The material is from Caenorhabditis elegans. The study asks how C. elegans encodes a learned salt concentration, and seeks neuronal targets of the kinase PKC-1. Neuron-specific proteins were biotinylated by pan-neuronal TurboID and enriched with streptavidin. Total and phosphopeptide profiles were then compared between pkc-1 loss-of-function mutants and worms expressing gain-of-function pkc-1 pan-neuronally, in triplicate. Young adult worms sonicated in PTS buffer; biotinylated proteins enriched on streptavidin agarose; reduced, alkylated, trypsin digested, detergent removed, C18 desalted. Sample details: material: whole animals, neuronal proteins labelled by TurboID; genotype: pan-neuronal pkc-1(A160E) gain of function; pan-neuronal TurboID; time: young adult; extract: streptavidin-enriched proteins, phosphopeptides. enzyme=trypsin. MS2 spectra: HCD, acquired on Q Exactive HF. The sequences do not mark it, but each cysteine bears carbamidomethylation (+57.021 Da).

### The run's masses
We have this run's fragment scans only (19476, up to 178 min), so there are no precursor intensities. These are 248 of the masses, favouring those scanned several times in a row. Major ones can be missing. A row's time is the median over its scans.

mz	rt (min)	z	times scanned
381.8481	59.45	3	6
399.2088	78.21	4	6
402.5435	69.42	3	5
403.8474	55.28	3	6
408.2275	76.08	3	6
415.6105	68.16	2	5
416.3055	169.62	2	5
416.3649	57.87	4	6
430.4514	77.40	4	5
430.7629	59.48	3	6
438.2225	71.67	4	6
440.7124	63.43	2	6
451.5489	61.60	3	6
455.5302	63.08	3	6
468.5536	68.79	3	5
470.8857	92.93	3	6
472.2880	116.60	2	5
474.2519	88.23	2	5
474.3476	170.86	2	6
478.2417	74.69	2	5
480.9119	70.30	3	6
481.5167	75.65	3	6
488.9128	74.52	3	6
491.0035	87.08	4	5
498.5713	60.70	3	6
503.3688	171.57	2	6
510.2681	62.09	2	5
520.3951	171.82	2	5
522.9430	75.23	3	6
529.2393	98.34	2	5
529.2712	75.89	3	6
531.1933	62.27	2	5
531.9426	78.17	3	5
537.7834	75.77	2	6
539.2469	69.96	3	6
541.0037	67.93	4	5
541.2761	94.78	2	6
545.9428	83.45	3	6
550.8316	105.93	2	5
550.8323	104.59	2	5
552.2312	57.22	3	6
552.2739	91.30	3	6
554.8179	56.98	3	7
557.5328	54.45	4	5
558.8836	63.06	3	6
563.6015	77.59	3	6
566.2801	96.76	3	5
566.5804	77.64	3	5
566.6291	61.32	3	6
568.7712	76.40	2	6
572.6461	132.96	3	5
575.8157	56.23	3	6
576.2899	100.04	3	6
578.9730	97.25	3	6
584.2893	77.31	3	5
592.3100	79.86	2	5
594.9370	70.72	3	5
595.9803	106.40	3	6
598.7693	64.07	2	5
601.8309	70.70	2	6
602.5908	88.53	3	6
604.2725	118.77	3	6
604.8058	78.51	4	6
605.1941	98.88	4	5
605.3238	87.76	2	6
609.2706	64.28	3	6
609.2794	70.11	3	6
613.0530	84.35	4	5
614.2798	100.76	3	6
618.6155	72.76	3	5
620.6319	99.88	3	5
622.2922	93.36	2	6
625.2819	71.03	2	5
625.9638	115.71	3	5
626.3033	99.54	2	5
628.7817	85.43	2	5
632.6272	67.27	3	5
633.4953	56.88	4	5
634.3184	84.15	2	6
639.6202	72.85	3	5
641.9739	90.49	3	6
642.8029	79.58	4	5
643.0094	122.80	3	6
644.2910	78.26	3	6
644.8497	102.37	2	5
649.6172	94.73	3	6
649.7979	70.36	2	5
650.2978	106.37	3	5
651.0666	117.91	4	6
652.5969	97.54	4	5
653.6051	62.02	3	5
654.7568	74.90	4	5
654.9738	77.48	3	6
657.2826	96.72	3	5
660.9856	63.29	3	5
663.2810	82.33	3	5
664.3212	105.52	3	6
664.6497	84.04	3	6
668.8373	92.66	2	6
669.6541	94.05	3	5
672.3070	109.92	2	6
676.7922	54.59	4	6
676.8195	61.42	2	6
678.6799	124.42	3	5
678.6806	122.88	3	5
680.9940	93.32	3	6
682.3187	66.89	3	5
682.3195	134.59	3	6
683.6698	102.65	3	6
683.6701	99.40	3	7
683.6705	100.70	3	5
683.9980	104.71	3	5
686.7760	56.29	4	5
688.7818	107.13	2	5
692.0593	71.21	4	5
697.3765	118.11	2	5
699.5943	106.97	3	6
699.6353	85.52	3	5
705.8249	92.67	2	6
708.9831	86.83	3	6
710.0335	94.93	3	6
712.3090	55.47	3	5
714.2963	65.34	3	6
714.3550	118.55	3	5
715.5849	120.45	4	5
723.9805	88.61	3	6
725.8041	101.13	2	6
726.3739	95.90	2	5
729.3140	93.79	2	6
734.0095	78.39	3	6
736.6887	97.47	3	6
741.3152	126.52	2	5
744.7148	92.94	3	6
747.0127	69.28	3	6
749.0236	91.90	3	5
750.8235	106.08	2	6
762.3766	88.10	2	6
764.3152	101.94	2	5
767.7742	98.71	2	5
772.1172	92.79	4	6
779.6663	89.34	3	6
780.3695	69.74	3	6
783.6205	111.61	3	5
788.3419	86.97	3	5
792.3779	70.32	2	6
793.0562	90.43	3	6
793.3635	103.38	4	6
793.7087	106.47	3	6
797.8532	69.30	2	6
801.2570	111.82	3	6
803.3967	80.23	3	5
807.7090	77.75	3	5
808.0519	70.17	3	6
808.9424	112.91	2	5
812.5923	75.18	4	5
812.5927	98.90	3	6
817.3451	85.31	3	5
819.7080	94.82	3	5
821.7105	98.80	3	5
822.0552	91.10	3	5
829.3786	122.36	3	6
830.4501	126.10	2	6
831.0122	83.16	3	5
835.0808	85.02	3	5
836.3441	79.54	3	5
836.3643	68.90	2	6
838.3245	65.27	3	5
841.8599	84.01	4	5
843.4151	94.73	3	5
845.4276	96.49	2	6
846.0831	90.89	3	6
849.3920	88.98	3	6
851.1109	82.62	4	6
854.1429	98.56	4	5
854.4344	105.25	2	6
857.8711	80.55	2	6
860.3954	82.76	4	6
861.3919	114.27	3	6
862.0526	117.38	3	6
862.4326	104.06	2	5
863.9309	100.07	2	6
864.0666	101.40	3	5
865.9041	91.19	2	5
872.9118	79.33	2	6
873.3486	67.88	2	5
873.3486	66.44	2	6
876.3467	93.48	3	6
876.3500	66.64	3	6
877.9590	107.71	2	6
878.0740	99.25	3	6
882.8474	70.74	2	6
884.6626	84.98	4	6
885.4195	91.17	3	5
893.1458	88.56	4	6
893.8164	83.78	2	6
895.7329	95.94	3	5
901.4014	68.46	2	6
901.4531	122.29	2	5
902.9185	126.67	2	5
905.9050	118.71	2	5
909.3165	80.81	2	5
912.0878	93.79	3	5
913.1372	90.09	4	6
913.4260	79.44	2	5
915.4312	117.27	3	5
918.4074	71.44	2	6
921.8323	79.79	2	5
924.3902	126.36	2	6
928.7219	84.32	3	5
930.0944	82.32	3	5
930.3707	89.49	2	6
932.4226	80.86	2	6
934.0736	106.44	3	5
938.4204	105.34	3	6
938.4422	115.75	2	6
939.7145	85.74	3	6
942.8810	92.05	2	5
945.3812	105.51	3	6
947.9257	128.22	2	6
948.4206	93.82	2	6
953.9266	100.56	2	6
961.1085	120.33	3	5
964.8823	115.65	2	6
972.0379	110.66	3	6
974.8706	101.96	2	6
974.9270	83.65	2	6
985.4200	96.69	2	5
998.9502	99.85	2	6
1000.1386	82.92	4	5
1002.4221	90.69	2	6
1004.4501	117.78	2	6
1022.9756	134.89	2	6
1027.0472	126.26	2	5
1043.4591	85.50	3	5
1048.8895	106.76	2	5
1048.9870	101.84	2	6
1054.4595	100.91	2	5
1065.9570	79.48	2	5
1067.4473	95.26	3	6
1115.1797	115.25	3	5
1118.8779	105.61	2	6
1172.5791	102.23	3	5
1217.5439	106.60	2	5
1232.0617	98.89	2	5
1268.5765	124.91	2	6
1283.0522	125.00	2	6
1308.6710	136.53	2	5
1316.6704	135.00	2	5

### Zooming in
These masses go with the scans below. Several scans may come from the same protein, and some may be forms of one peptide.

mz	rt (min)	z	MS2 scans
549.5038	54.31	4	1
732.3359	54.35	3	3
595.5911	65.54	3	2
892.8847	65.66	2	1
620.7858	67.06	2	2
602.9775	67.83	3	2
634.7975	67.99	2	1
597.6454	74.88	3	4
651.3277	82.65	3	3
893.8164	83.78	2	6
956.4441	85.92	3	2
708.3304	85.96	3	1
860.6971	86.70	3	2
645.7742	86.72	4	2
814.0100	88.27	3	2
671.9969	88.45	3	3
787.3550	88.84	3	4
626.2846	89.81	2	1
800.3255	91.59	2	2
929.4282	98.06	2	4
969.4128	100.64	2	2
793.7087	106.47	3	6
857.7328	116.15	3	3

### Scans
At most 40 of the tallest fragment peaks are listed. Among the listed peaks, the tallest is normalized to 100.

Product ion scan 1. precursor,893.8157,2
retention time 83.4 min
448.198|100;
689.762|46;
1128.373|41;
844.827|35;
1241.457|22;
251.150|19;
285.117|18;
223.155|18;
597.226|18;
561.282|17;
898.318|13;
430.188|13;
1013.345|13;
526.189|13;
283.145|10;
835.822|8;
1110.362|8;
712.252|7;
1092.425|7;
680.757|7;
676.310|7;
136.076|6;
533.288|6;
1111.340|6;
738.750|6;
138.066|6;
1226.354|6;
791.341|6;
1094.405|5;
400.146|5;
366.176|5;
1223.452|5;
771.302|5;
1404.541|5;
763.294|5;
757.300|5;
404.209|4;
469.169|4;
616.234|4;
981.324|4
Matched peaks: nothing assigned
Peptide: unidentified

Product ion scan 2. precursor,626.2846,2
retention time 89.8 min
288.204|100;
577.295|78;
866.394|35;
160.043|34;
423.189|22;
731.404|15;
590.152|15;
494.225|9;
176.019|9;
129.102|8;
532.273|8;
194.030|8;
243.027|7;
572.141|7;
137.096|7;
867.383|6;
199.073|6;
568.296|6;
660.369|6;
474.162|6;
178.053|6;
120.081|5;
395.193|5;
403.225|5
Matched peaks:
y2 288.20
y4 532.27
y5 660.37
y6 731.40
b4-98 423.19
b5-98 494.23
b8-98 866.39
parent-98^2 577.30
Peptide: [-17.0265]-QLS[+79.9663]EAKEDLR
Confidence: 99%

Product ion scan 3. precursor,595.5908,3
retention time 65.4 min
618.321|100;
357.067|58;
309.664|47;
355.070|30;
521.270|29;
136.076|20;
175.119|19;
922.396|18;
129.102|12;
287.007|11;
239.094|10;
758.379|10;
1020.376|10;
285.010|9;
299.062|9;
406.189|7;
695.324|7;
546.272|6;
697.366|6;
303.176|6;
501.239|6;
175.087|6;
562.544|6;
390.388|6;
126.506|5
Matched peaks:
y1 175.12
y5 521.27
y6 618.32
y6^2 309.66
b10 1020.38
b10-98 922.40
Peptide: SAS[+79.9663]PHSTSGQFPGTSTR
Confidence: 50%
Not ruled out: S[+79.9663]ASPHSTSGQFPGTSTR - 15%; SASPHSTS[+79.9663]GQFPGTSTR - 10%; SASPHS[+79.9663]TSGQFPGTSTR - 10%

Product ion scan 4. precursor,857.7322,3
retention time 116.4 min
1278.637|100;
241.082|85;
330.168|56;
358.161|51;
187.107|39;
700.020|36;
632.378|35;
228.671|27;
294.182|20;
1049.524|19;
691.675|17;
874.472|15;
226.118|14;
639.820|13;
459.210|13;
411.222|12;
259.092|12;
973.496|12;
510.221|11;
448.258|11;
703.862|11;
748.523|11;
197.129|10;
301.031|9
Matched peaks:
y2 294.18
y5 632.38
y8 874.47
y11 1278.64
y11^2 639.82
y12^2 703.86
y17^2 973.50
b2 259.09
b3 358.16
b4 459.21
b2-18 241.08
a3 330.17
int(PV) 197.13
int(PQ) 226.12
int(PVVD) 411.22
Peptide: [+42.0106]-TDVTS[+79.9663]PVVDEKPCFGANPQIFK
Confidence: 90%

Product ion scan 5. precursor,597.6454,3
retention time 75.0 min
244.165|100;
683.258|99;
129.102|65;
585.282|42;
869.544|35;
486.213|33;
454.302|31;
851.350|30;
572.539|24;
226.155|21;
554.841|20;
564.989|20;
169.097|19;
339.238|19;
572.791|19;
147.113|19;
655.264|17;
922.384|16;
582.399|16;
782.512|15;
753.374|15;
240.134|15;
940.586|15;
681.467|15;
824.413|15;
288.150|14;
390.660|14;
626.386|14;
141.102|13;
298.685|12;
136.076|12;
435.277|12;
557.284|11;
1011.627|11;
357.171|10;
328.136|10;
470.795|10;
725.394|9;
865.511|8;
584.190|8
Matched peaks:
y1 147.11
y2 244.17
y4 454.30
y5 582.40
y6 681.47
y7 782.51
y8 869.54
y8^2 435.28
y9 940.59
y9^2 470.80
y10 1011.63
y11^2 554.84
b2 288.15
b4 584.19
b5 683.26
b6^2 390.66
b7 851.35
b8 922.38
y1-18 129.10
y2-18 226.16
y3-18 339.24
b3-98 357.17
b4-98 486.21
b5-98 585.28
b7-98 753.37
b8-98 824.41
b14-98^2 725.39
a5 655.26
parent-98^3 564.99
int(PA-28) 141.10
int(PA) 169.10
int(PAA) 240.13
Peptide: RMS[+79.9663]EVPAASTVKPIPK
Confidence: 99%

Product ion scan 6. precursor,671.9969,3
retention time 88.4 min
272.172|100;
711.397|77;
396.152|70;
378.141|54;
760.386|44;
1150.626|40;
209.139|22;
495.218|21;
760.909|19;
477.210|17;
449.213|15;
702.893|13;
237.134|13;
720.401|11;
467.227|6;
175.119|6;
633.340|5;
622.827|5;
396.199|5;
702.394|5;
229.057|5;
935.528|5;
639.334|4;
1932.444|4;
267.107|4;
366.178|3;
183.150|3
Matched peaks:
y1 175.12
y2 272.17
y13^2 760.39
b3 396.15
b4 495.22
y13-98^2 711.40
b3-18 378.14
b4-18 477.21
a4 467.23
parent-98^3 639.33
int(HV-28) 209.14
int(HV) 237.13
int(EH) 267.11
int(EHV) 366.18
Peptide: EEHVPLSVLANESRT[+79.9663]PR
Confidence: 70%
Not ruled out: EEHVPLSVLANES[+79.9663]RTPR - 10%; EEHVPLS[+79.9663]VLANESRTPR - 5%

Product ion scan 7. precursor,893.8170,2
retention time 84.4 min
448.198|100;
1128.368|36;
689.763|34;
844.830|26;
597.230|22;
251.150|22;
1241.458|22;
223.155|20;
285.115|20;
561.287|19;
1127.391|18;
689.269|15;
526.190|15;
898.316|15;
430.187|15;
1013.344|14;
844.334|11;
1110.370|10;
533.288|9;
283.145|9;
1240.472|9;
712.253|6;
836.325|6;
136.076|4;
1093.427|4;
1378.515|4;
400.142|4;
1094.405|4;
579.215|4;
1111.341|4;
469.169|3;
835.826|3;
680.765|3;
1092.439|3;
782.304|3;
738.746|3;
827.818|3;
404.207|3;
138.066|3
Matched peaks: nothing assigned
Peptide: unassigned

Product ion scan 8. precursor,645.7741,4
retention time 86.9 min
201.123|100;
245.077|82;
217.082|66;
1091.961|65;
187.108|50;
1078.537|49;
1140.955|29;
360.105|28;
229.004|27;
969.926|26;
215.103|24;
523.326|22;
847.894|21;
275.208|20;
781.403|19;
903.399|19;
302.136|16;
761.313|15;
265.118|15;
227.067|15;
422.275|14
Matched peaks:
y2 275.21
y3 422.28
y4 523.33
y6 781.40
y18^2 1140.96
b2 201.12
y9-98 1078.54
y14-98^2 847.89
y16-98^2 969.93
y18-98^2 1091.96
int(SV) 187.11
int(VD) 215.10
int(DE-28) 217.08
int(DE-18) 227.07
int(DE) 245.08
int(SVD) 302.14
int(DED) 360.11
Peptide: LSVDEDEDEDEKS[+79.9663]LDEETFKK
Confidence: 90%

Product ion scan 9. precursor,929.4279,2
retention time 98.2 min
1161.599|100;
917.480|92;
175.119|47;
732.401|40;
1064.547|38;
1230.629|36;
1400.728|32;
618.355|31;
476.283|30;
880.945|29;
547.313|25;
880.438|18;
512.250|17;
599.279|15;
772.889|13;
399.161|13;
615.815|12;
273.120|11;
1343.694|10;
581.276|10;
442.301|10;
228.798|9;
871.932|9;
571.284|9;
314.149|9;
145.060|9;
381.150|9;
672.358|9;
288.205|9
Matched peaks:
y1 175.12
y2 288.21
y4 476.28
y5 547.31
y6 618.36
y7 732.40
y9 917.48
y10 1064.55
y11 1161.60
b2 145.06
b4 273.12
y12-98 1230.63
y12-98^2 615.82
y13-98 1343.69
y13-98^2 672.36
y14-98 1400.73
y16-98^2 772.89
b6-18 399.16
b7-18 512.25
b8-98 599.28
parent-98^2 880.44
parent-98^2 isotope 880.95
Peptide: SGAGSGLS[+79.9663]PFGQNAASTIR
Confidence: 99%

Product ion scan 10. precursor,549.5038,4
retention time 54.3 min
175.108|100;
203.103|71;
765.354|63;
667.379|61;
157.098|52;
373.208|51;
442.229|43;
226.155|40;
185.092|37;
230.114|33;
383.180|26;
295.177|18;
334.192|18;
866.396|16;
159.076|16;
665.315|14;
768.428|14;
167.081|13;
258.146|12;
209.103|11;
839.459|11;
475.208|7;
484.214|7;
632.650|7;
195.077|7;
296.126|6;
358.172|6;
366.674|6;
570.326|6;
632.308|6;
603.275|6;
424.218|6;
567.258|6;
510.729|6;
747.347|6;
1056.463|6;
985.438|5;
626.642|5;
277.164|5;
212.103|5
Matched peaks:
y3 373.21
y6 765.35
y6^2 383.18
y7 866.40
b2 203.10
y2-18 258.15
y4-98 442.23
y5-98 570.33
y6-98 667.38
y6-18 747.35
y6-98^2 334.19
y7-98 768.43
y8-98 839.46
b2-18 185.09
a2 175.11
int(AS) 159.08
int(AH) 209.10
int(TQ-18) 212.10
int(PK) 226.16
int(TQ) 230.11
int(TQQ) 358.17
Peptide: TTTQQAHASSSSAATPKS[+79.9663]PEK
Confidence: 90%

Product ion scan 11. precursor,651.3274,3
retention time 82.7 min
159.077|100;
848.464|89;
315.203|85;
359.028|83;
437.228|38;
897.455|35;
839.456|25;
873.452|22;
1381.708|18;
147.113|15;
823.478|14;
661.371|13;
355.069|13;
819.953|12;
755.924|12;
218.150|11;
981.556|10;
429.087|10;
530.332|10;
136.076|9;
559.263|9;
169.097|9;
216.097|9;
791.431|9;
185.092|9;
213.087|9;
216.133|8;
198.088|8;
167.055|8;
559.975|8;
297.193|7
Matched peaks:
y1 147.11
y2 218.15
y3 315.20
y5 530.33
y6 661.37
y8 873.45
y8^2 437.23
y17^2 897.46
b2 159.08
b3 216.10
y3-18 297.19
y14-98^2 755.92
y16-98^2 819.95
y17-98^2 848.46
b3-18 198.09
b11-98 981.56
int(PA) 169.10
int(PD-28) 185.09
int(PD) 213.09
int(SK) 216.13
Peptide: SAGGAVLRS[+79.9663]SLPDMSKPAK
Confidence: 50%
Not ruled out: SAGGAVLRSS[+79.9663]LPDMSKPAK - 45%

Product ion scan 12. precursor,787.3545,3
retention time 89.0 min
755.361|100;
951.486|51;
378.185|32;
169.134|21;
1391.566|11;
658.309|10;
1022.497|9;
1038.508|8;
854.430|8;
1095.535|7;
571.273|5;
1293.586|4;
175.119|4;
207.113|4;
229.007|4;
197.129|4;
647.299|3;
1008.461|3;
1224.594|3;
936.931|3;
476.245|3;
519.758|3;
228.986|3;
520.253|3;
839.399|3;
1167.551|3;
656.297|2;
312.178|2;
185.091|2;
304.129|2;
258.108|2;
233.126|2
Matched peaks:
y1 175.12
y2 312.18
y4 571.27
y5 658.31
y6 755.36
y6^2 378.19
y7 854.43
y8 951.49
y8^2 476.25
y9 1038.51
y9^2 519.76
y10 1095.54
b3-98 304.13
b8-98 839.40
b12-98 1167.55
b14-18 1391.57
b14-98^2 656.30
a2 207.11
int(PV-28) 169.13
int(SP) 185.09
int(PV) 197.13
int(GAE) 258.11
Peptide: SFS[+79.9663]PTHSLAGAEGSPVPSQMHR
Confidence: 60%
Not ruled out: S[+79.9663]FSPTHSLAGAEGSPVPSQMHR - 15%; SFSPTHS[+79.9663]LAGAEGSPVPSQMHR - 10%; SFSPT[+79.9663]HSLAGAEGSPVPSQMHR - 5%

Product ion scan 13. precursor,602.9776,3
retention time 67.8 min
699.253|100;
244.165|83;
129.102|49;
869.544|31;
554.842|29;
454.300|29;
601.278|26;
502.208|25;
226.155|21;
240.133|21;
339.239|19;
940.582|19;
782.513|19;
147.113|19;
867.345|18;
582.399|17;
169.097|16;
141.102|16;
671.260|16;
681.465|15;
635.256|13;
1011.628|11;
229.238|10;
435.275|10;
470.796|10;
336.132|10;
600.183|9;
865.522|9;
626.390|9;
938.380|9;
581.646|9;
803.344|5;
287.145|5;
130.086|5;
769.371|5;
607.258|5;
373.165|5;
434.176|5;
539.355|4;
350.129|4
Compared with scan 5, the neutral mass is about 16.00 Da heavier. Recurring here: that scan's y6, y7, y8, y8^2, y9, y9^2, y10 and y11^2. Shifted by that mass: that scan's b4 to 600.18, b5 to 699.25, b7 to 867.35, b8 to 938.38.
Matched peaks:
y1 147.11
y2 244.17
y4 454.30
y5 582.40
y6 681.47
y7 782.51
y8 869.54
y8^2 435.28
y9 940.58
y9^2 470.80
y10 1011.63
y11^2 554.84
b4 600.18
b5 699.25
b5^2 350.13
b7 867.35
b7^2 434.18
b8 938.38
y1-18 129.10
y1-17 130.09
y2-18 226.16
y3-18 339.24
b3-98 373.17
b4-98 502.21
b5-98 601.28
b5-64 635.26
b7-98 769.37
b7-64 803.34
a5 671.26
parent-64^3 581.65
int(PA-28) 141.10
int(PA) 169.10
int(PAA) 240.13
Peptide: RM[+15.9949]S[+79.9663]EVPAASTVKPIPK
Confidence: 99%

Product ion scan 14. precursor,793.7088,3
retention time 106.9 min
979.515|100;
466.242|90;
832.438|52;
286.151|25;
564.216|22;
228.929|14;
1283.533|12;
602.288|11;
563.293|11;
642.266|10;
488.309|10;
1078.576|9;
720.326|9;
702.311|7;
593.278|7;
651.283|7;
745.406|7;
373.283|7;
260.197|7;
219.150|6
Matched peaks:
y2 260.20
y3 373.28
y4 488.31
y6 745.41
y7 832.44
y8 979.52
y9 1078.58
b2 286.15
b4 564.22
b11^2 651.28
b4-98 466.24
b5-98 563.29
b11-18 1283.53
b11-98^2 602.29
b11-18^2 642.27
Peptide: REPT[+79.9663]PPPTEDTVFSQEDLIK
Confidence: 99%

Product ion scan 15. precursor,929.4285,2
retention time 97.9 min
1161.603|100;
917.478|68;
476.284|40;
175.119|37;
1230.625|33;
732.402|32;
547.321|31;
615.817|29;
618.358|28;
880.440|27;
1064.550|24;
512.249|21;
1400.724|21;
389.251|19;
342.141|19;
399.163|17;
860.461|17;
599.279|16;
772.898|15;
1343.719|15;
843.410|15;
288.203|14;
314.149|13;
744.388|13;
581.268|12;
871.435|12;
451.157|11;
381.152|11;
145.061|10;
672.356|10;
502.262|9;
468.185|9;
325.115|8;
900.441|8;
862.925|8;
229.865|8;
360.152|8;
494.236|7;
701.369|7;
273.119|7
Same precursor as scan 9 and at about the same time. Recurring here: scan 9's y2, y4, y5, y6, y7, y9, y10 and y11.
Matched peaks:
y1 175.12
y2 288.20
y3 389.25
y4 476.28
y5 547.32
y6 618.36
y7 732.40
y8 860.46
y9 917.48
y10 1064.55
y11 1161.60
b2 145.06
b4 273.12
b5 360.15
y12-98 1230.63
y12-98^2 615.82
y13-98 1343.72
y13-98^2 672.36
y14-98 1400.72
y15-98^2 744.39
y16-98^2 772.90
b5-18 342.14
b6-18 399.16
b7-18 512.25
b8-98 599.28
parent-98^2 880.44
int(QNA) 314.15
Peptide: SGAGSGLS[+79.9663]PFGQNAASTIR
Confidence: 99%

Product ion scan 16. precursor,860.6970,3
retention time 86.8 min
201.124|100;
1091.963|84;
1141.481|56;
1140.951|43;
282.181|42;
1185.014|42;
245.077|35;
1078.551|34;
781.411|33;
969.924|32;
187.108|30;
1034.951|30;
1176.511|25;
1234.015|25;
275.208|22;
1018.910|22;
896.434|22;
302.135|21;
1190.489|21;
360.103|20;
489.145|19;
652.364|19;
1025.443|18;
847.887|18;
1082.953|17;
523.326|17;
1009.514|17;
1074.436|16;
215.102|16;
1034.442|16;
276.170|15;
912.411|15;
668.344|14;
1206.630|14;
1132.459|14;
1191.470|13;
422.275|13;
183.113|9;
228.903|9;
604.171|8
Same neutral mass as scan 8, in a different charge state and at about the same time. The peaks in common include that scan's b2, y2, y3, y4, y6 and y18^2.
Matched peaks:
y2 275.21
y3 422.28
y4 523.33
y5 652.36
y6 781.41
y7 896.43
y8 1009.51
y9 1176.51
y16^2 1018.91
y18^2 1140.95
y19^2 1190.49
y20^2 1234.02
b2 201.12
y9-98 1078.55
y10-98 1206.63
y11-98^2 668.34
y14-98^2 847.89
y15-98^2 912.41
y16-98^2 969.92
y17-98^2 1034.44
y17-18^2 1074.44
y18-98^2 1091.96
y18-17^2 1132.46
y19-98^2 1141.48
y20-98^2 1185.01
b2-18 183.11
b3-18 282.18
int(SV) 187.11
int(VD) 215.10
int(DE) 245.08
int(FK) 276.17
int(SVD) 302.14
int(DED) 360.10
int(DEDE) 489.15
y17-98^2 isotope 1034.95
Peptide: LSVDEDEDEDEKS[+79.9663]LDEETFKK
Confidence: 99%

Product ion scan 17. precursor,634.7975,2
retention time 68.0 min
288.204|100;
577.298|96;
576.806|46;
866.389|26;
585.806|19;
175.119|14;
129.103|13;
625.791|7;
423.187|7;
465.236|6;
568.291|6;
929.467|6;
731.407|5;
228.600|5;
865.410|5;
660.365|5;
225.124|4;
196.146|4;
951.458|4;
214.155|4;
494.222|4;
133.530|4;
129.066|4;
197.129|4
Relative to scan 2, this peptide measures about 17.03 Da heavier. The peaks in common include scan 2's y2, y5 and y6.
Matched peaks:
y1 175.12
y2 288.20
y5 660.37
y6 731.41
y8-98 929.47
y8-98^2 465.24
b2-17 225.12
a2 214.16
parent-98^2 585.81
parent-18^2 625.79
Peptide: QLS[+79.9663]EAKEDLR
Confidence: 99%

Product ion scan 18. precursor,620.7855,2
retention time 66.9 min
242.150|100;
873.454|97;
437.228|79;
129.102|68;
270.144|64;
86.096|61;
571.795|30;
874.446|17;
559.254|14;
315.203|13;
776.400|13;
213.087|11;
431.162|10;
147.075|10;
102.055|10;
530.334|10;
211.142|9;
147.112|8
Matched peaks:
y1 147.11
y3 315.20
y5 530.33
y7 776.40
y8 873.45
y8^2 437.23
y1-18 129.10
b3-98 270.14
parent-98^2 571.80
int(PD) 213.09
int(PDMS) 431.16
int(PDMSK) 559.25
imm(L/I) 86.10
Peptide: S[+79.9663]SLPDMSKPAK
Confidence: 50%
Not ruled out: SS[+79.9663]LPDMSKPAK - 45%

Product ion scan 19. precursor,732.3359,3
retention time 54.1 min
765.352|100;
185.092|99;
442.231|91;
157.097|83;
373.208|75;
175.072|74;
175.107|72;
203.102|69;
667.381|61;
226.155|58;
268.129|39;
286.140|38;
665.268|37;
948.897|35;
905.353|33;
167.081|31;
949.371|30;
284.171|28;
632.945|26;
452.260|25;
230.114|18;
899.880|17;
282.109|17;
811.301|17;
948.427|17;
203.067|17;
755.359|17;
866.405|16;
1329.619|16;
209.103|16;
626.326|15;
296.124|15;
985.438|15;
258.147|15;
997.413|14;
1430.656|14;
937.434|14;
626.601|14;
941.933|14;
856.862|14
Same neutral mass as scan 10, in a different charge state and at about the same time. Recurring here: that scan's b2, y3, y6 and y7.
Matched peaks:
y3 373.21
y6 765.35
y7 866.41
y8 937.43
b2 203.10
b14 1329.62
b15 1430.66
y2-18 258.15
y4-98 442.23
y6-98 667.38
b2-18 185.09
b3-18 286.14
b16-18^2 755.36
a2 175.11
int(SS) 175.07
int(AH) 209.10
int(PK) 226.16
int(TQ) 230.11
Peptide: TTTQQAHASSSSAATPKS[+79.9663]PEK
Confidence: 90%

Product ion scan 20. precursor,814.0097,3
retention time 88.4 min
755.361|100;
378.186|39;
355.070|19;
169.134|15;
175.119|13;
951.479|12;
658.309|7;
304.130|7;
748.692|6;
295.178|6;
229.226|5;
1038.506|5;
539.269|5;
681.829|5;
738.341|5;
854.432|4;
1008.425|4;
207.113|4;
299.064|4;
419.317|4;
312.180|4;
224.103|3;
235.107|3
Matched peaks:
y1 175.12
y2 312.18
y5 658.31
y6 755.36
y6^2 378.19
y7 854.43
y8 951.48
b2 235.11
b9 1008.43
y6-17 738.34
y10-98^2 539.27
b3-98 304.13
b11-98 1038.51
a2 207.11
Peptide: SFS[+79.9663]PTHSLAGAEGS[+79.9663]PVPSQMHR
Confidence: 80%
Not ruled out: SFSPTHS[+79.9663]LAGAEGS[+79.9663]PVPSQMHR - 5%

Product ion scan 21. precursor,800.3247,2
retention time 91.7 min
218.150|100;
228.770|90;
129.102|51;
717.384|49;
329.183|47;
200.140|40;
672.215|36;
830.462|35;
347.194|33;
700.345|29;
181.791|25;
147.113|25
Matched peaks:
y1 147.11
y2 218.15
y3 347.19
y6 717.38
y7 830.46
y1-18 129.10
y2-18 200.14
y3-18 329.18
b6-98 672.22
Peptide: [+42.0106]-SNS[+79.9663]DDEIQEIEAK
Confidence: 70%
Not ruled out: [+42.0106]-S[+79.9663]NSDDEIQEIEAK - 20%

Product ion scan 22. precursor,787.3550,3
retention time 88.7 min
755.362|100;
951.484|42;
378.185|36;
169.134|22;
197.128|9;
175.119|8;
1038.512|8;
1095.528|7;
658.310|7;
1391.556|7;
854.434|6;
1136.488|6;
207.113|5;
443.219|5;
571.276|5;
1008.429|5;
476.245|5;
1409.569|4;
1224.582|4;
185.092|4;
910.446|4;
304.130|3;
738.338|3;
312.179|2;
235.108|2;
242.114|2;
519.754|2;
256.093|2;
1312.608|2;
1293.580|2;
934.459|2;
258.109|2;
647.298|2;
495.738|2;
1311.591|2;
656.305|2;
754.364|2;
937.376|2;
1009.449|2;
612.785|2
Matched peaks:
y1 175.12
y2 312.18
y3 443.22
y4 571.28
y5 658.31
y6 755.36
y6^2 378.19
y7 854.43
y8 951.48
y8^2 476.25
y9 1038.51
y9^2 519.75
y10 1095.53
y11 1224.58
y11^2 612.79
b2 235.11
b8 937.38
b9 1008.43
b11 1136.49
b14 1409.57
y6-17 738.34
y8-17 934.46
b3-98 304.13
b9-98 910.45
b14-98 1311.59
b14-18 1391.56
b14-98^2 656.31
b16-98^2 754.36
a2 207.11
int(PV-28) 169.13
int(SP) 185.09
int(PV) 197.13
int(GSP) 242.11
int(GAE) 258.11
Peptide: SFS[+79.9663]PTHSLAGAEGSPVPSQMHR
Confidence: 80%
Not ruled out: SFSPTHS[+79.9663]LAGAEGSPVPSQMHR - 10%; SFSPT[+79.9663]HSLAGAEGSPVPSQMHR - 5%

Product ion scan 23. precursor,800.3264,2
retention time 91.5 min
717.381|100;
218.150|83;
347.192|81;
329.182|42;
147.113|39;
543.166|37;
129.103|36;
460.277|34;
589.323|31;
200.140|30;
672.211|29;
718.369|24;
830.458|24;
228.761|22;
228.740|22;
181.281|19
Matched peaks:
y1 147.11
y2 218.15
y3 347.19
y4 460.28
y5 589.32
y6 717.38
y7 830.46
y1-18 129.10
y2-18 200.14
y3-18 329.18
b5-98 543.17
b6-98 672.21
Peptide: [+42.0106]-SNS[+79.9663]DDEIQEIEAK
Confidence: 75%
Not ruled out: [+42.0106]-S[+79.9663]NSDDEIQEIEAK - 20%

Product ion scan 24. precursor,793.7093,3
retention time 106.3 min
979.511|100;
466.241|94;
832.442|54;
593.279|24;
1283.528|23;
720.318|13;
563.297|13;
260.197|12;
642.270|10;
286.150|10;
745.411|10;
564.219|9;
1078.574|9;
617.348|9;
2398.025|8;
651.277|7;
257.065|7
Same precursor as scan 14. The peaks in common include that scan's b2, b4, b11^2, y2, y6, y7, y8 and y9.
Matched peaks:
y2 260.20
y5 617.35
y6 745.41
y7 832.44
y8 979.51
y9 1078.57
b2 286.15
b4 564.22
b11^2 651.28
b4-98 466.24
b5-98 563.30
b11-18 1283.53
b11-18^2 642.27
Peptide: REPT[+79.9663]PPPTEDTVFSQEDLIK
Confidence: 90%

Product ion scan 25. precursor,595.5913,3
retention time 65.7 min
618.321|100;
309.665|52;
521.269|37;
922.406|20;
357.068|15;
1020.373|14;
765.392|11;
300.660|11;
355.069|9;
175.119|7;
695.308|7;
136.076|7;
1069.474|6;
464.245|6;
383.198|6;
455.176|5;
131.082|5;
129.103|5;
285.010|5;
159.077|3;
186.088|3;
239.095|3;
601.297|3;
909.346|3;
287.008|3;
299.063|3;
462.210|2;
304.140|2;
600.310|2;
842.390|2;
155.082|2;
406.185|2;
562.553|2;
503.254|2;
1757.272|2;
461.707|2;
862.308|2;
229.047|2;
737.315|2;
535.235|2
Matched peaks:
y1 175.12
y4 464.25
y5 521.27
y6 618.32
y6^2 309.67
y7 765.39
y7^2 383.20
b2 159.08
b10 1020.37
y5-18 503.25
y6-18 600.31
y6-17 601.30
y6-18^2 300.66
b5-98 462.21
b8-98 737.32
b10-98 922.41
b10-98^2 461.71
b11-98 1069.47
b11-98^2 535.24
a2 131.08
int(PG) 155.08
int(GQ) 186.09
Peptide: SAS[+79.9663]PHSTSGQFPGTSTR
Confidence: 70%
Not ruled out: SASPHSTS[+79.9663]GQFPGTSTR - 10%; SASPHS[+79.9663]TSGQFPGTSTR - 10%; SASPHST[+79.9663]SGQFPGTSTR - 5%

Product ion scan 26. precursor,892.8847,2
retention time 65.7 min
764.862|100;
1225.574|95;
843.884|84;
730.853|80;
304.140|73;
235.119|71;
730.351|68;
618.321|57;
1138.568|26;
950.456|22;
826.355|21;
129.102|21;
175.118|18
Matched peaks:
y1 175.12
y6 618.32
y9 950.46
y11 1138.57
y12 1225.57
y14^2 730.35
y15-98^2 764.86
parent-98^2 843.88
int(PH) 235.12
y14^2 isotope 730.85
Peptide: SAS[+79.9663]PHSTSGQFPGTSTR
Confidence: 85%
Not ruled out: S[+79.9663]ASPHSTSGQFPGTSTR - 5%

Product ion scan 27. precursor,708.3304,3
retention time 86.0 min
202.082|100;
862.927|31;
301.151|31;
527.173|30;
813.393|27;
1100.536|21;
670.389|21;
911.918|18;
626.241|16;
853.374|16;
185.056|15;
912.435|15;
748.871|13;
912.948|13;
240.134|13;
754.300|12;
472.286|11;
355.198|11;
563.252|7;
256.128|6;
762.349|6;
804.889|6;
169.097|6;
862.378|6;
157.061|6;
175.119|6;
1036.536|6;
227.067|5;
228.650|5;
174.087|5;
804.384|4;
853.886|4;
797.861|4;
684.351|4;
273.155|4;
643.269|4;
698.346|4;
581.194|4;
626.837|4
Matched peaks:
y1 175.12
y4 472.29
y6 670.39
y13^2 797.86
y14^2 862.38
y15^2 911.92
b2 202.08
b3 301.15
y11-98^2 626.84
y12-98^2 684.35
y13-98^2 748.87
y14-98^2 813.39
y14-18^2 853.37
y15-98^2 862.93
b2-17 185.06
a2 174.09
a3 273.16
Peptide: SNVVEEDDELRS[+79.9663]PTPLSR
Confidence: 85%

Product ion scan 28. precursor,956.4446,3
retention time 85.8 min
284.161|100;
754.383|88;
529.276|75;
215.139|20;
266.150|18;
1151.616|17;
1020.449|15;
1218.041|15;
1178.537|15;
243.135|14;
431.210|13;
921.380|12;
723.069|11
Matched peaks:
y4 529.28
y6 754.38
y7 921.38
y8 1020.45
y10-98 1151.62
y20-18^2 1218.04
b3-18 284.16
int(TL) 215.14
int(LE) 243.14
Peptide: ISTLEEEQEEDTTITKVS[+79.9663]PQPQER
Confidence: 60%

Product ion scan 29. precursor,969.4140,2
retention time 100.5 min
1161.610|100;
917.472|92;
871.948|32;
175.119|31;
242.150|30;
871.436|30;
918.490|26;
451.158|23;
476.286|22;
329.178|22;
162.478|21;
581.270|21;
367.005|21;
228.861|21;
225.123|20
Matched peaks:
y1 175.12
y4 476.29
y9 917.47
y11 1161.61
Peptide: SGAGS[+79.9663]GLS[+79.9663]PFGQNAASTIR
Confidence: 35%
Not ruled out: S[+79.9663]GAGSGLS[+79.9663]PFGQNAASTIR - 20%

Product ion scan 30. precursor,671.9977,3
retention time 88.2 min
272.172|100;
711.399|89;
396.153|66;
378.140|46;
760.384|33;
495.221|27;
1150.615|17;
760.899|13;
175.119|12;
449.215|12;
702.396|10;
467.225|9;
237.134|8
Matched peaks:
y1 175.12
y2 272.17
y13^2 760.38
b3 396.15
b4 495.22
y13-98^2 711.40
b3-18 378.14
a4 467.23
int(HV) 237.13
Peptide: EEHVPLSVLANESRT[+79.9663]PR
Confidence: 65%
Not ruled out: EEHVPLSVLANES[+79.9663]RTPR - 15%; EEHVPLS[+79.9663]VLANESRTPR - 10%

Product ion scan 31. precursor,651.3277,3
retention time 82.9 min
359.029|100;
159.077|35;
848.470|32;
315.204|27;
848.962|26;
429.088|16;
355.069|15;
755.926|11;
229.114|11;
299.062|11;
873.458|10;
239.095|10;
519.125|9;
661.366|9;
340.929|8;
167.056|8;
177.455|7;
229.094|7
Matched peaks:
y3 315.20
y6 661.37
y8 873.46
b2 159.08
y14-98^2 755.93
y17-98^2 848.47
Peptide: SAGGAVLRSS[+79.9663]LPDMSKPAK
Confidence: 45%
Not ruled out: SAGGAVLRS[+79.9663]SLPDMSKPAK - 40%

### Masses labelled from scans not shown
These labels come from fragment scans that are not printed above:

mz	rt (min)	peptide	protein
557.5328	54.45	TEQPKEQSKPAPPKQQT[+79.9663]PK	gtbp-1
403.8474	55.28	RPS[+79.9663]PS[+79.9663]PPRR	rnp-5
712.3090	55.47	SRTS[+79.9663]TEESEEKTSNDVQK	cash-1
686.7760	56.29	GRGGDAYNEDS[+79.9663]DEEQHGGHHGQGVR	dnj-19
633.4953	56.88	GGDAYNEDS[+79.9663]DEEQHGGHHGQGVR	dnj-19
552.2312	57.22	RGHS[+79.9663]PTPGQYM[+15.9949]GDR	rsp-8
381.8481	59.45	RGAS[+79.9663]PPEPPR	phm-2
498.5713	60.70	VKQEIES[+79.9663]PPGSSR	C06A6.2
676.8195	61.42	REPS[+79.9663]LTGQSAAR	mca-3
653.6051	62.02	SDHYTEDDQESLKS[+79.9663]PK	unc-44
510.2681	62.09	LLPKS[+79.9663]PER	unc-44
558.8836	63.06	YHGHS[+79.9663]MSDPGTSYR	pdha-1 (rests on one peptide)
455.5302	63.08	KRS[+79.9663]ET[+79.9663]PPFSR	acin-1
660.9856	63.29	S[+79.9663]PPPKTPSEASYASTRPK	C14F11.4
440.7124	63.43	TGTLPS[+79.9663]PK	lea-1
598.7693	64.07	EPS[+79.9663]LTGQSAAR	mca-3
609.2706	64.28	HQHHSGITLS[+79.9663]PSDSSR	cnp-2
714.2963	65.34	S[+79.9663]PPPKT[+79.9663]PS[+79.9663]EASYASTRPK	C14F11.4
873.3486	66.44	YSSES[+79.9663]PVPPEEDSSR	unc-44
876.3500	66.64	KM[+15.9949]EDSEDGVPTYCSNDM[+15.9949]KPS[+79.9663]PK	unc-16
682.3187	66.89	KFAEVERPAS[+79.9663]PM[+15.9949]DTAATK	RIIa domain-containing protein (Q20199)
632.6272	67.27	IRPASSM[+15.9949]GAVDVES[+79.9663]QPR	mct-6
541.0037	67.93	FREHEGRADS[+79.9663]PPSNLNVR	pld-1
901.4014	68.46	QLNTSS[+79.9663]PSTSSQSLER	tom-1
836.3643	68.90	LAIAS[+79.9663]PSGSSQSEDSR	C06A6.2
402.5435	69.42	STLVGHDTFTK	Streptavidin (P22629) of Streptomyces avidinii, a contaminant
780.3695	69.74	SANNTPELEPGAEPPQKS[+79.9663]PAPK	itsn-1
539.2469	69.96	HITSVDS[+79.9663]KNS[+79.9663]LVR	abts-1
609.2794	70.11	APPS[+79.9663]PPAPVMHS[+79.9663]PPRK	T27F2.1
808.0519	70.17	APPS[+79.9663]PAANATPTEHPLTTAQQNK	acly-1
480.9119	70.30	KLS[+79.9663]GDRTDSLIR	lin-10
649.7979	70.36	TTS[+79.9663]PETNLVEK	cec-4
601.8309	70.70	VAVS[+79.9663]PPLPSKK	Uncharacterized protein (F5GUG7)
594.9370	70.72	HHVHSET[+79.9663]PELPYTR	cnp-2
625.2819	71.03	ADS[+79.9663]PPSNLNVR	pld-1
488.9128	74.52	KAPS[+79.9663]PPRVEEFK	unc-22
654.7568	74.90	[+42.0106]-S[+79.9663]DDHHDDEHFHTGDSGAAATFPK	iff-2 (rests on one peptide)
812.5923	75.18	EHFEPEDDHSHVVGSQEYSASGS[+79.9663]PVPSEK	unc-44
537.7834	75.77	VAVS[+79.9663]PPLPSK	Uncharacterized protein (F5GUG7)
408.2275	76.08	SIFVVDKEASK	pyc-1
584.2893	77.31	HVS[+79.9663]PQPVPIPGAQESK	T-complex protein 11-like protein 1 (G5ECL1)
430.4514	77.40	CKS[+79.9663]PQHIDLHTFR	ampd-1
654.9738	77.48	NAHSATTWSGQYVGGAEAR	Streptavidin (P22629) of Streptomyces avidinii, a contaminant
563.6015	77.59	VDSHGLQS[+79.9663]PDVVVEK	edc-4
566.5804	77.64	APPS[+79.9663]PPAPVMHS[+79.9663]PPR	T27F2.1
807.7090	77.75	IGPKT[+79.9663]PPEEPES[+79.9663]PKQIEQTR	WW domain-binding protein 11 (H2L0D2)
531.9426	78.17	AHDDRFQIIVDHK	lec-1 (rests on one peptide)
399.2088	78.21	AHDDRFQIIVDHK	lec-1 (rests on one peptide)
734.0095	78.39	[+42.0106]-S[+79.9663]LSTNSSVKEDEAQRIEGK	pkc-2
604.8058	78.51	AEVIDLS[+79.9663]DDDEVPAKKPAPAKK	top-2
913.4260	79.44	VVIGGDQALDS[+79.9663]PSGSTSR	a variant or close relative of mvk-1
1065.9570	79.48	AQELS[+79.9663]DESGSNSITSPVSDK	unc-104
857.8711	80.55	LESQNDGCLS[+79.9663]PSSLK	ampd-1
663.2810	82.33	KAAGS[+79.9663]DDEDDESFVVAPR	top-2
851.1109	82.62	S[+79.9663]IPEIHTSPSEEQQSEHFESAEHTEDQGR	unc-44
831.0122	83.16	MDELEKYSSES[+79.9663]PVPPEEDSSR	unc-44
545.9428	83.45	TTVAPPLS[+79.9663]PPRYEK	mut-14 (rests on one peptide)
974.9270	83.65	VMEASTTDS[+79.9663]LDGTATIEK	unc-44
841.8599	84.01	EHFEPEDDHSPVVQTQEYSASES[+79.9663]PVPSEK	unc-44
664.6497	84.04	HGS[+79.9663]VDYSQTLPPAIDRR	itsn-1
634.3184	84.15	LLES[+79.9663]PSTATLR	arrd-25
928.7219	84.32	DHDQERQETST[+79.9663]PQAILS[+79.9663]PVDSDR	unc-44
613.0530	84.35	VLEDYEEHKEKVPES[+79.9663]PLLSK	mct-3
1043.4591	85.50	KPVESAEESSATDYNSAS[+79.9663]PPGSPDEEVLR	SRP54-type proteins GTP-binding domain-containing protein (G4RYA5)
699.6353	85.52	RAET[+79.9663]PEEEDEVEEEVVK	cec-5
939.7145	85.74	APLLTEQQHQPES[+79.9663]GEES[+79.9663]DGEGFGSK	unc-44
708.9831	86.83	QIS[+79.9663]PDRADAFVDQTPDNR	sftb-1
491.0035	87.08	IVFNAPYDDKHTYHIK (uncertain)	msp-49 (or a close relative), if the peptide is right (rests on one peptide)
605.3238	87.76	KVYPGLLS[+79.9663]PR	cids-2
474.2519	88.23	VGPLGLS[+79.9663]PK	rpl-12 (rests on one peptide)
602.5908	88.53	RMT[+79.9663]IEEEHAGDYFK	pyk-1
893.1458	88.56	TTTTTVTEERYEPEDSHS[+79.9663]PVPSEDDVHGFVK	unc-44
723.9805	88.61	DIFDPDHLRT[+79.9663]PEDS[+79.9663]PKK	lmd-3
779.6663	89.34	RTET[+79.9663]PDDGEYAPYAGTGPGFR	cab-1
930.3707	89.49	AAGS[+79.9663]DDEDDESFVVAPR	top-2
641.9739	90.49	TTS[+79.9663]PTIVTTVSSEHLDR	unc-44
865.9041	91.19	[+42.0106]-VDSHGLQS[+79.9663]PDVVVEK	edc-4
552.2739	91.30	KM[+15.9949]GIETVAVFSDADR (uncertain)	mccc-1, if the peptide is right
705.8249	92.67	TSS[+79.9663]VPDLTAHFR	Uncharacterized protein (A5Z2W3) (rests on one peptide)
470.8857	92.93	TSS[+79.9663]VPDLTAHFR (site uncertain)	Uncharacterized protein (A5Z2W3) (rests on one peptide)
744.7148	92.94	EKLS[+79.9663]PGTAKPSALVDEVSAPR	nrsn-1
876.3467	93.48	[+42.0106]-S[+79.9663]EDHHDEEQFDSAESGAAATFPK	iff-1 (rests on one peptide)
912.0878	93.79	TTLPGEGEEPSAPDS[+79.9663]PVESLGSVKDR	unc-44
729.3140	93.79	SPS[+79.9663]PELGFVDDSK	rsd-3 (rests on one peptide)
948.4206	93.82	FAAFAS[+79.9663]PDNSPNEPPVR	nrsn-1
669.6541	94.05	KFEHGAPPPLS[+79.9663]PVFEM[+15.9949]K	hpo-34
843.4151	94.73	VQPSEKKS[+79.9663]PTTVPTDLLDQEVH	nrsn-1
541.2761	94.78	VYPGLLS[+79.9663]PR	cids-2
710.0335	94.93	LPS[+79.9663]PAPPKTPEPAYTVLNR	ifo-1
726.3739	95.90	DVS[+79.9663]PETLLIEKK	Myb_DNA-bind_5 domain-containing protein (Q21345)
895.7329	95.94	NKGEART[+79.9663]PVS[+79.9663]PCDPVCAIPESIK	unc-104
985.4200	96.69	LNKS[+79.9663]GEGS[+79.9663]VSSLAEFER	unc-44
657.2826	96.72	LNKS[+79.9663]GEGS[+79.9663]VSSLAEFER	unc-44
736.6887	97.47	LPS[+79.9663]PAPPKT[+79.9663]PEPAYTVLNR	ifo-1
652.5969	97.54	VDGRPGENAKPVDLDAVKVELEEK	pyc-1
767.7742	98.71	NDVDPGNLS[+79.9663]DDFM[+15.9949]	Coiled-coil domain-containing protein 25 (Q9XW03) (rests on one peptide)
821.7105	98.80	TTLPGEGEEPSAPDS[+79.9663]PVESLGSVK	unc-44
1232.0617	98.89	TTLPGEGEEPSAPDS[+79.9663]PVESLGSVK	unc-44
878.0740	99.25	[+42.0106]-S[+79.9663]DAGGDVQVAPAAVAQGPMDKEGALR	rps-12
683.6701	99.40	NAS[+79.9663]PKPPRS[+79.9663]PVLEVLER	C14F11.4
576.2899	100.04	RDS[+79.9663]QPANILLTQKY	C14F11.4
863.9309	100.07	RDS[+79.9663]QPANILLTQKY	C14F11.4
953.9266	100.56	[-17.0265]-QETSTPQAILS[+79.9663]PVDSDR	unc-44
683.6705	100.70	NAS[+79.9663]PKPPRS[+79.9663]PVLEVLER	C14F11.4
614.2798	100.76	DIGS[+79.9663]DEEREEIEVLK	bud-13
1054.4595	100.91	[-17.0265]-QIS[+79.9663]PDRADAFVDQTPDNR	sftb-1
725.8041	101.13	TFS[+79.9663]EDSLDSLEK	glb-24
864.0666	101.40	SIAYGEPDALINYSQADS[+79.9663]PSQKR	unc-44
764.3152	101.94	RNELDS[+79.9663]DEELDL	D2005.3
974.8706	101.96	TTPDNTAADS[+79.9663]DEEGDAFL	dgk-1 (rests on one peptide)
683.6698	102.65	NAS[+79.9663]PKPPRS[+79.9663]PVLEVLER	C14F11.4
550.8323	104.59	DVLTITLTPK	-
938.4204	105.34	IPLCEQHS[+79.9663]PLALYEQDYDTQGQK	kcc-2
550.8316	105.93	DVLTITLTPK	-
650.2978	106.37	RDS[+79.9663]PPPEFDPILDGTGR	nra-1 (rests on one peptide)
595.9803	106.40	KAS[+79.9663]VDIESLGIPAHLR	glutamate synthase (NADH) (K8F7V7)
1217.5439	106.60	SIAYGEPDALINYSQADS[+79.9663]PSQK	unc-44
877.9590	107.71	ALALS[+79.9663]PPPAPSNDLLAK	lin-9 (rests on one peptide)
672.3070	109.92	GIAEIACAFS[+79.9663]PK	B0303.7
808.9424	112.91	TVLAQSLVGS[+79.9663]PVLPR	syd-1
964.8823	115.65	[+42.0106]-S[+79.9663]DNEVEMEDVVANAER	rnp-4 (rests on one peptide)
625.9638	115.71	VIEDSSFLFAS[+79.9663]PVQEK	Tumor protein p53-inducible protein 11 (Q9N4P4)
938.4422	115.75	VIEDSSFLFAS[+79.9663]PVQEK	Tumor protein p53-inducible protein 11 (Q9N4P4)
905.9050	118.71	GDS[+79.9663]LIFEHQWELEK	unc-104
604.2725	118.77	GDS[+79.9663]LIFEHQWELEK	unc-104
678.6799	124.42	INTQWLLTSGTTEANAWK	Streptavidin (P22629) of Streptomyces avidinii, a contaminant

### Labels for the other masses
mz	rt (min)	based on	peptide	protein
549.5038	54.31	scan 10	TTTQQAHASSSSAATPKS[+79.9663]PEK	unc-115
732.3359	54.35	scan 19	TTTQQAHASSSSAATPKS[+79.9663]PEK	unc-115
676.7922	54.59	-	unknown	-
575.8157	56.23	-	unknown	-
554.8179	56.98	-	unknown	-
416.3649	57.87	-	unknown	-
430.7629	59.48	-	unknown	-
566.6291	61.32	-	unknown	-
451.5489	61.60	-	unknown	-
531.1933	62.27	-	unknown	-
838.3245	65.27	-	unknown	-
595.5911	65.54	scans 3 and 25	SAS[+79.9663]PHSTSGQFPGTSTR (site uncertain)	DUF4210 domain-containing protein (Q17412)
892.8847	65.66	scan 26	SAS[+79.9663]PHSTSGQFPGTSTR (site uncertain)	DUF4210 domain-containing protein (Q17412)
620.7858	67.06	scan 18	S[+79.9663]SLPDMSKPAK (site uncertain)	unc-115
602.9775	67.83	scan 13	RM[+15.9949]S[+79.9663]EVPAASTVKPIPK	egl-19
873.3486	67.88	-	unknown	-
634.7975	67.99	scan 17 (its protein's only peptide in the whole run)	QLS[+79.9663]EAKEDLR	PHD-type domain-containing protein (O45075) (rests on one peptide)
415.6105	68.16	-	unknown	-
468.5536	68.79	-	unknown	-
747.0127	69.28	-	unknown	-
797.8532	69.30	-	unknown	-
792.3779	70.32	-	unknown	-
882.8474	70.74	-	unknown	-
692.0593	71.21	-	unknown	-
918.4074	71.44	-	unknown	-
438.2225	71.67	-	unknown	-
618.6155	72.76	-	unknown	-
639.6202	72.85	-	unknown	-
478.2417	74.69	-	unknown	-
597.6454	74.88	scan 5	RMS[+79.9663]EVPAASTVKPIPK	egl-19
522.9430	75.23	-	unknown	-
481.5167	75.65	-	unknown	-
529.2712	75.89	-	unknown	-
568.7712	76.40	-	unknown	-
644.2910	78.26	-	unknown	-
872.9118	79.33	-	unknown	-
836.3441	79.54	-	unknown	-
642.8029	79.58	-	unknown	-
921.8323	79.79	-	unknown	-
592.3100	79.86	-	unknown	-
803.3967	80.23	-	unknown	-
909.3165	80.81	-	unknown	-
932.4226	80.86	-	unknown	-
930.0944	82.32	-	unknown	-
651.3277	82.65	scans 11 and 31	SAGGAVLRS[+79.9663]SLPDMSKPAK (site uncertain)	unc-115
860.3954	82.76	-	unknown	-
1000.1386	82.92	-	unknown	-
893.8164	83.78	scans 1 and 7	unknown	-
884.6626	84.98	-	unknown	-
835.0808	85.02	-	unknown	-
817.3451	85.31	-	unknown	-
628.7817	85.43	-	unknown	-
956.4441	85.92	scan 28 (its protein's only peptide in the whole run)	ISTLEEEQEEDTTITKVS[+79.9663]PQPQER (uncertain)	pgl-3, if the peptide is right (rests on one peptide)
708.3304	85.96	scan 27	SNVVEEDDELRS[+79.9663]PTPLSR	DUF4210 domain-containing protein (Q17412)
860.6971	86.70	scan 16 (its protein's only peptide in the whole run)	LSVDEDEDEDEKS[+79.9663]LDEETFKK	zfyv-19 (rests on one peptide)
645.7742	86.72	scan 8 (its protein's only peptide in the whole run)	LSVDEDEDEDEKS[+79.9663]LDEETFKK	zfyv-19 (rests on one peptide)
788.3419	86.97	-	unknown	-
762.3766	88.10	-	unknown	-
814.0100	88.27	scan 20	SFS[+79.9663]PTHSLAGAEGS[+79.9663]PVPSQMHR (site uncertain)	egl-19
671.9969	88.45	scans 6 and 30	EEHVPLSVLANESRT[+79.9663]PR (site uncertain)	unc-57
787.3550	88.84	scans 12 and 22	SFS[+79.9663]PTHSLAGAEGSPVPSQMHR (site uncertain)	egl-19
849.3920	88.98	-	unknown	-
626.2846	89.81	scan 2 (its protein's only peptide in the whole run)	[-17.0265]-QLS[+79.9663]EAKEDLR	PHD-type domain-containing protein (O45075) (rests on one peptide)
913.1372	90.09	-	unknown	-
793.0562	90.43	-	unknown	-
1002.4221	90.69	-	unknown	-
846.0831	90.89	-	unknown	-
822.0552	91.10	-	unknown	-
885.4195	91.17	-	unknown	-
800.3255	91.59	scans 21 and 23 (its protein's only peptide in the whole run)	[+42.0106]-SNS[+79.9663]DDEIQEIEAK (site uncertain)	tdpt-1 (rests on one peptide)
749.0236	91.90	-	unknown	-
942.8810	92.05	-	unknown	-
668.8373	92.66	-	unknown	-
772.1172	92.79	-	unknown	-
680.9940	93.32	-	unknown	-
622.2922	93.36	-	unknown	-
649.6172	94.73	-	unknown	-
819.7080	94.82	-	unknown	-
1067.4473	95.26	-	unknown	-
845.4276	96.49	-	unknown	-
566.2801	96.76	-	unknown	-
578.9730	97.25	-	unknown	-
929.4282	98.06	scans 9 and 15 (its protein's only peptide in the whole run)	SGAGSGLS[+79.9663]PFGQNAASTIR	ifa-1 (rests on one peptide)
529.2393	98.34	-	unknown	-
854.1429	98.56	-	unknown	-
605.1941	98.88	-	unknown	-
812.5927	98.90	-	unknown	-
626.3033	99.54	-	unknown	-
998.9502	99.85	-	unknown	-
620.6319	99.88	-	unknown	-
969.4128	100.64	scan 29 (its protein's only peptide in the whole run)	SGAGS[+79.9663]GLS[+79.9663]PFGQNAASTIR (only a guess)	ifa-1, if the peptide is right (rests on one peptide)
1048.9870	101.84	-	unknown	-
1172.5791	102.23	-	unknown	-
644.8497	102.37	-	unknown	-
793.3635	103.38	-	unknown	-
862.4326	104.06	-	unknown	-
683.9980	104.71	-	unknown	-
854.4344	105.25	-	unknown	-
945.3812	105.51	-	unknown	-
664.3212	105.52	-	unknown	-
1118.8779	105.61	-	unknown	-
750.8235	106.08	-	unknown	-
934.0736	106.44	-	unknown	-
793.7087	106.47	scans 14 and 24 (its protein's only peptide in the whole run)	REPT[+79.9663]PPPTEDTVFSQEDLIK	cbp-1 (rests on one peptide)
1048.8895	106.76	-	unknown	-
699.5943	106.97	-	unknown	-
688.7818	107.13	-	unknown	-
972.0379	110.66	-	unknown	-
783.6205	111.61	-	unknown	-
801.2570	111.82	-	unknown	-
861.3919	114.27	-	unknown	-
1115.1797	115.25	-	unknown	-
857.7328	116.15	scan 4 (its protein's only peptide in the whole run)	[+42.0106]-TDVTS[+79.9663]PVVDEKPCFGANPQIFK	tes-1 (rests on one peptide)
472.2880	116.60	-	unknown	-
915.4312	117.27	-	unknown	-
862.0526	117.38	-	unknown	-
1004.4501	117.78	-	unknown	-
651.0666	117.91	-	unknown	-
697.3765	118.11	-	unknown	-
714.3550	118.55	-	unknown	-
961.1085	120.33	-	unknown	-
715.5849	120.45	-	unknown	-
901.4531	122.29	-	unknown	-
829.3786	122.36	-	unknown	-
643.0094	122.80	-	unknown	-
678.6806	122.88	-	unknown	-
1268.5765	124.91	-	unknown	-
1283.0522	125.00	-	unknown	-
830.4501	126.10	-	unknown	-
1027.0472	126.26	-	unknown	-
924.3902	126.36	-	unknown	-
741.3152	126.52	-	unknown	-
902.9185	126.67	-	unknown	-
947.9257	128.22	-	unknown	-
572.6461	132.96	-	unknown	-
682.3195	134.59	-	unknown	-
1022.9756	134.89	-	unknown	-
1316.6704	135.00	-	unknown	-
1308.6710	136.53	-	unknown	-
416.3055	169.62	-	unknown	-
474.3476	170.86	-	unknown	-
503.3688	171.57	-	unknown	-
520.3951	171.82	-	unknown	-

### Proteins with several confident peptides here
- Scans 3, 25, 26 and 27: 2 peptides of DUF4210 domain-containing protein (B0001.3, Q17412). These scans cover residues 351-367 and 389-406 of its 591 residues.
- Scans 5, 12, 13, 20 and 22: 2 peptides of Voltage-dependent L-type calcium channel subunit alpha (egl-19, Q8MQA1). These scans cover residues 759-774 and 1619-1640 of its 1877 residues.
- Scans 10, 11, 18, 19 and 31: 3 peptides of Putative actin-binding protein UNC-115 (unc-115, O77133). These scans cover residues 82-102 and 560-578 of its 639 residues.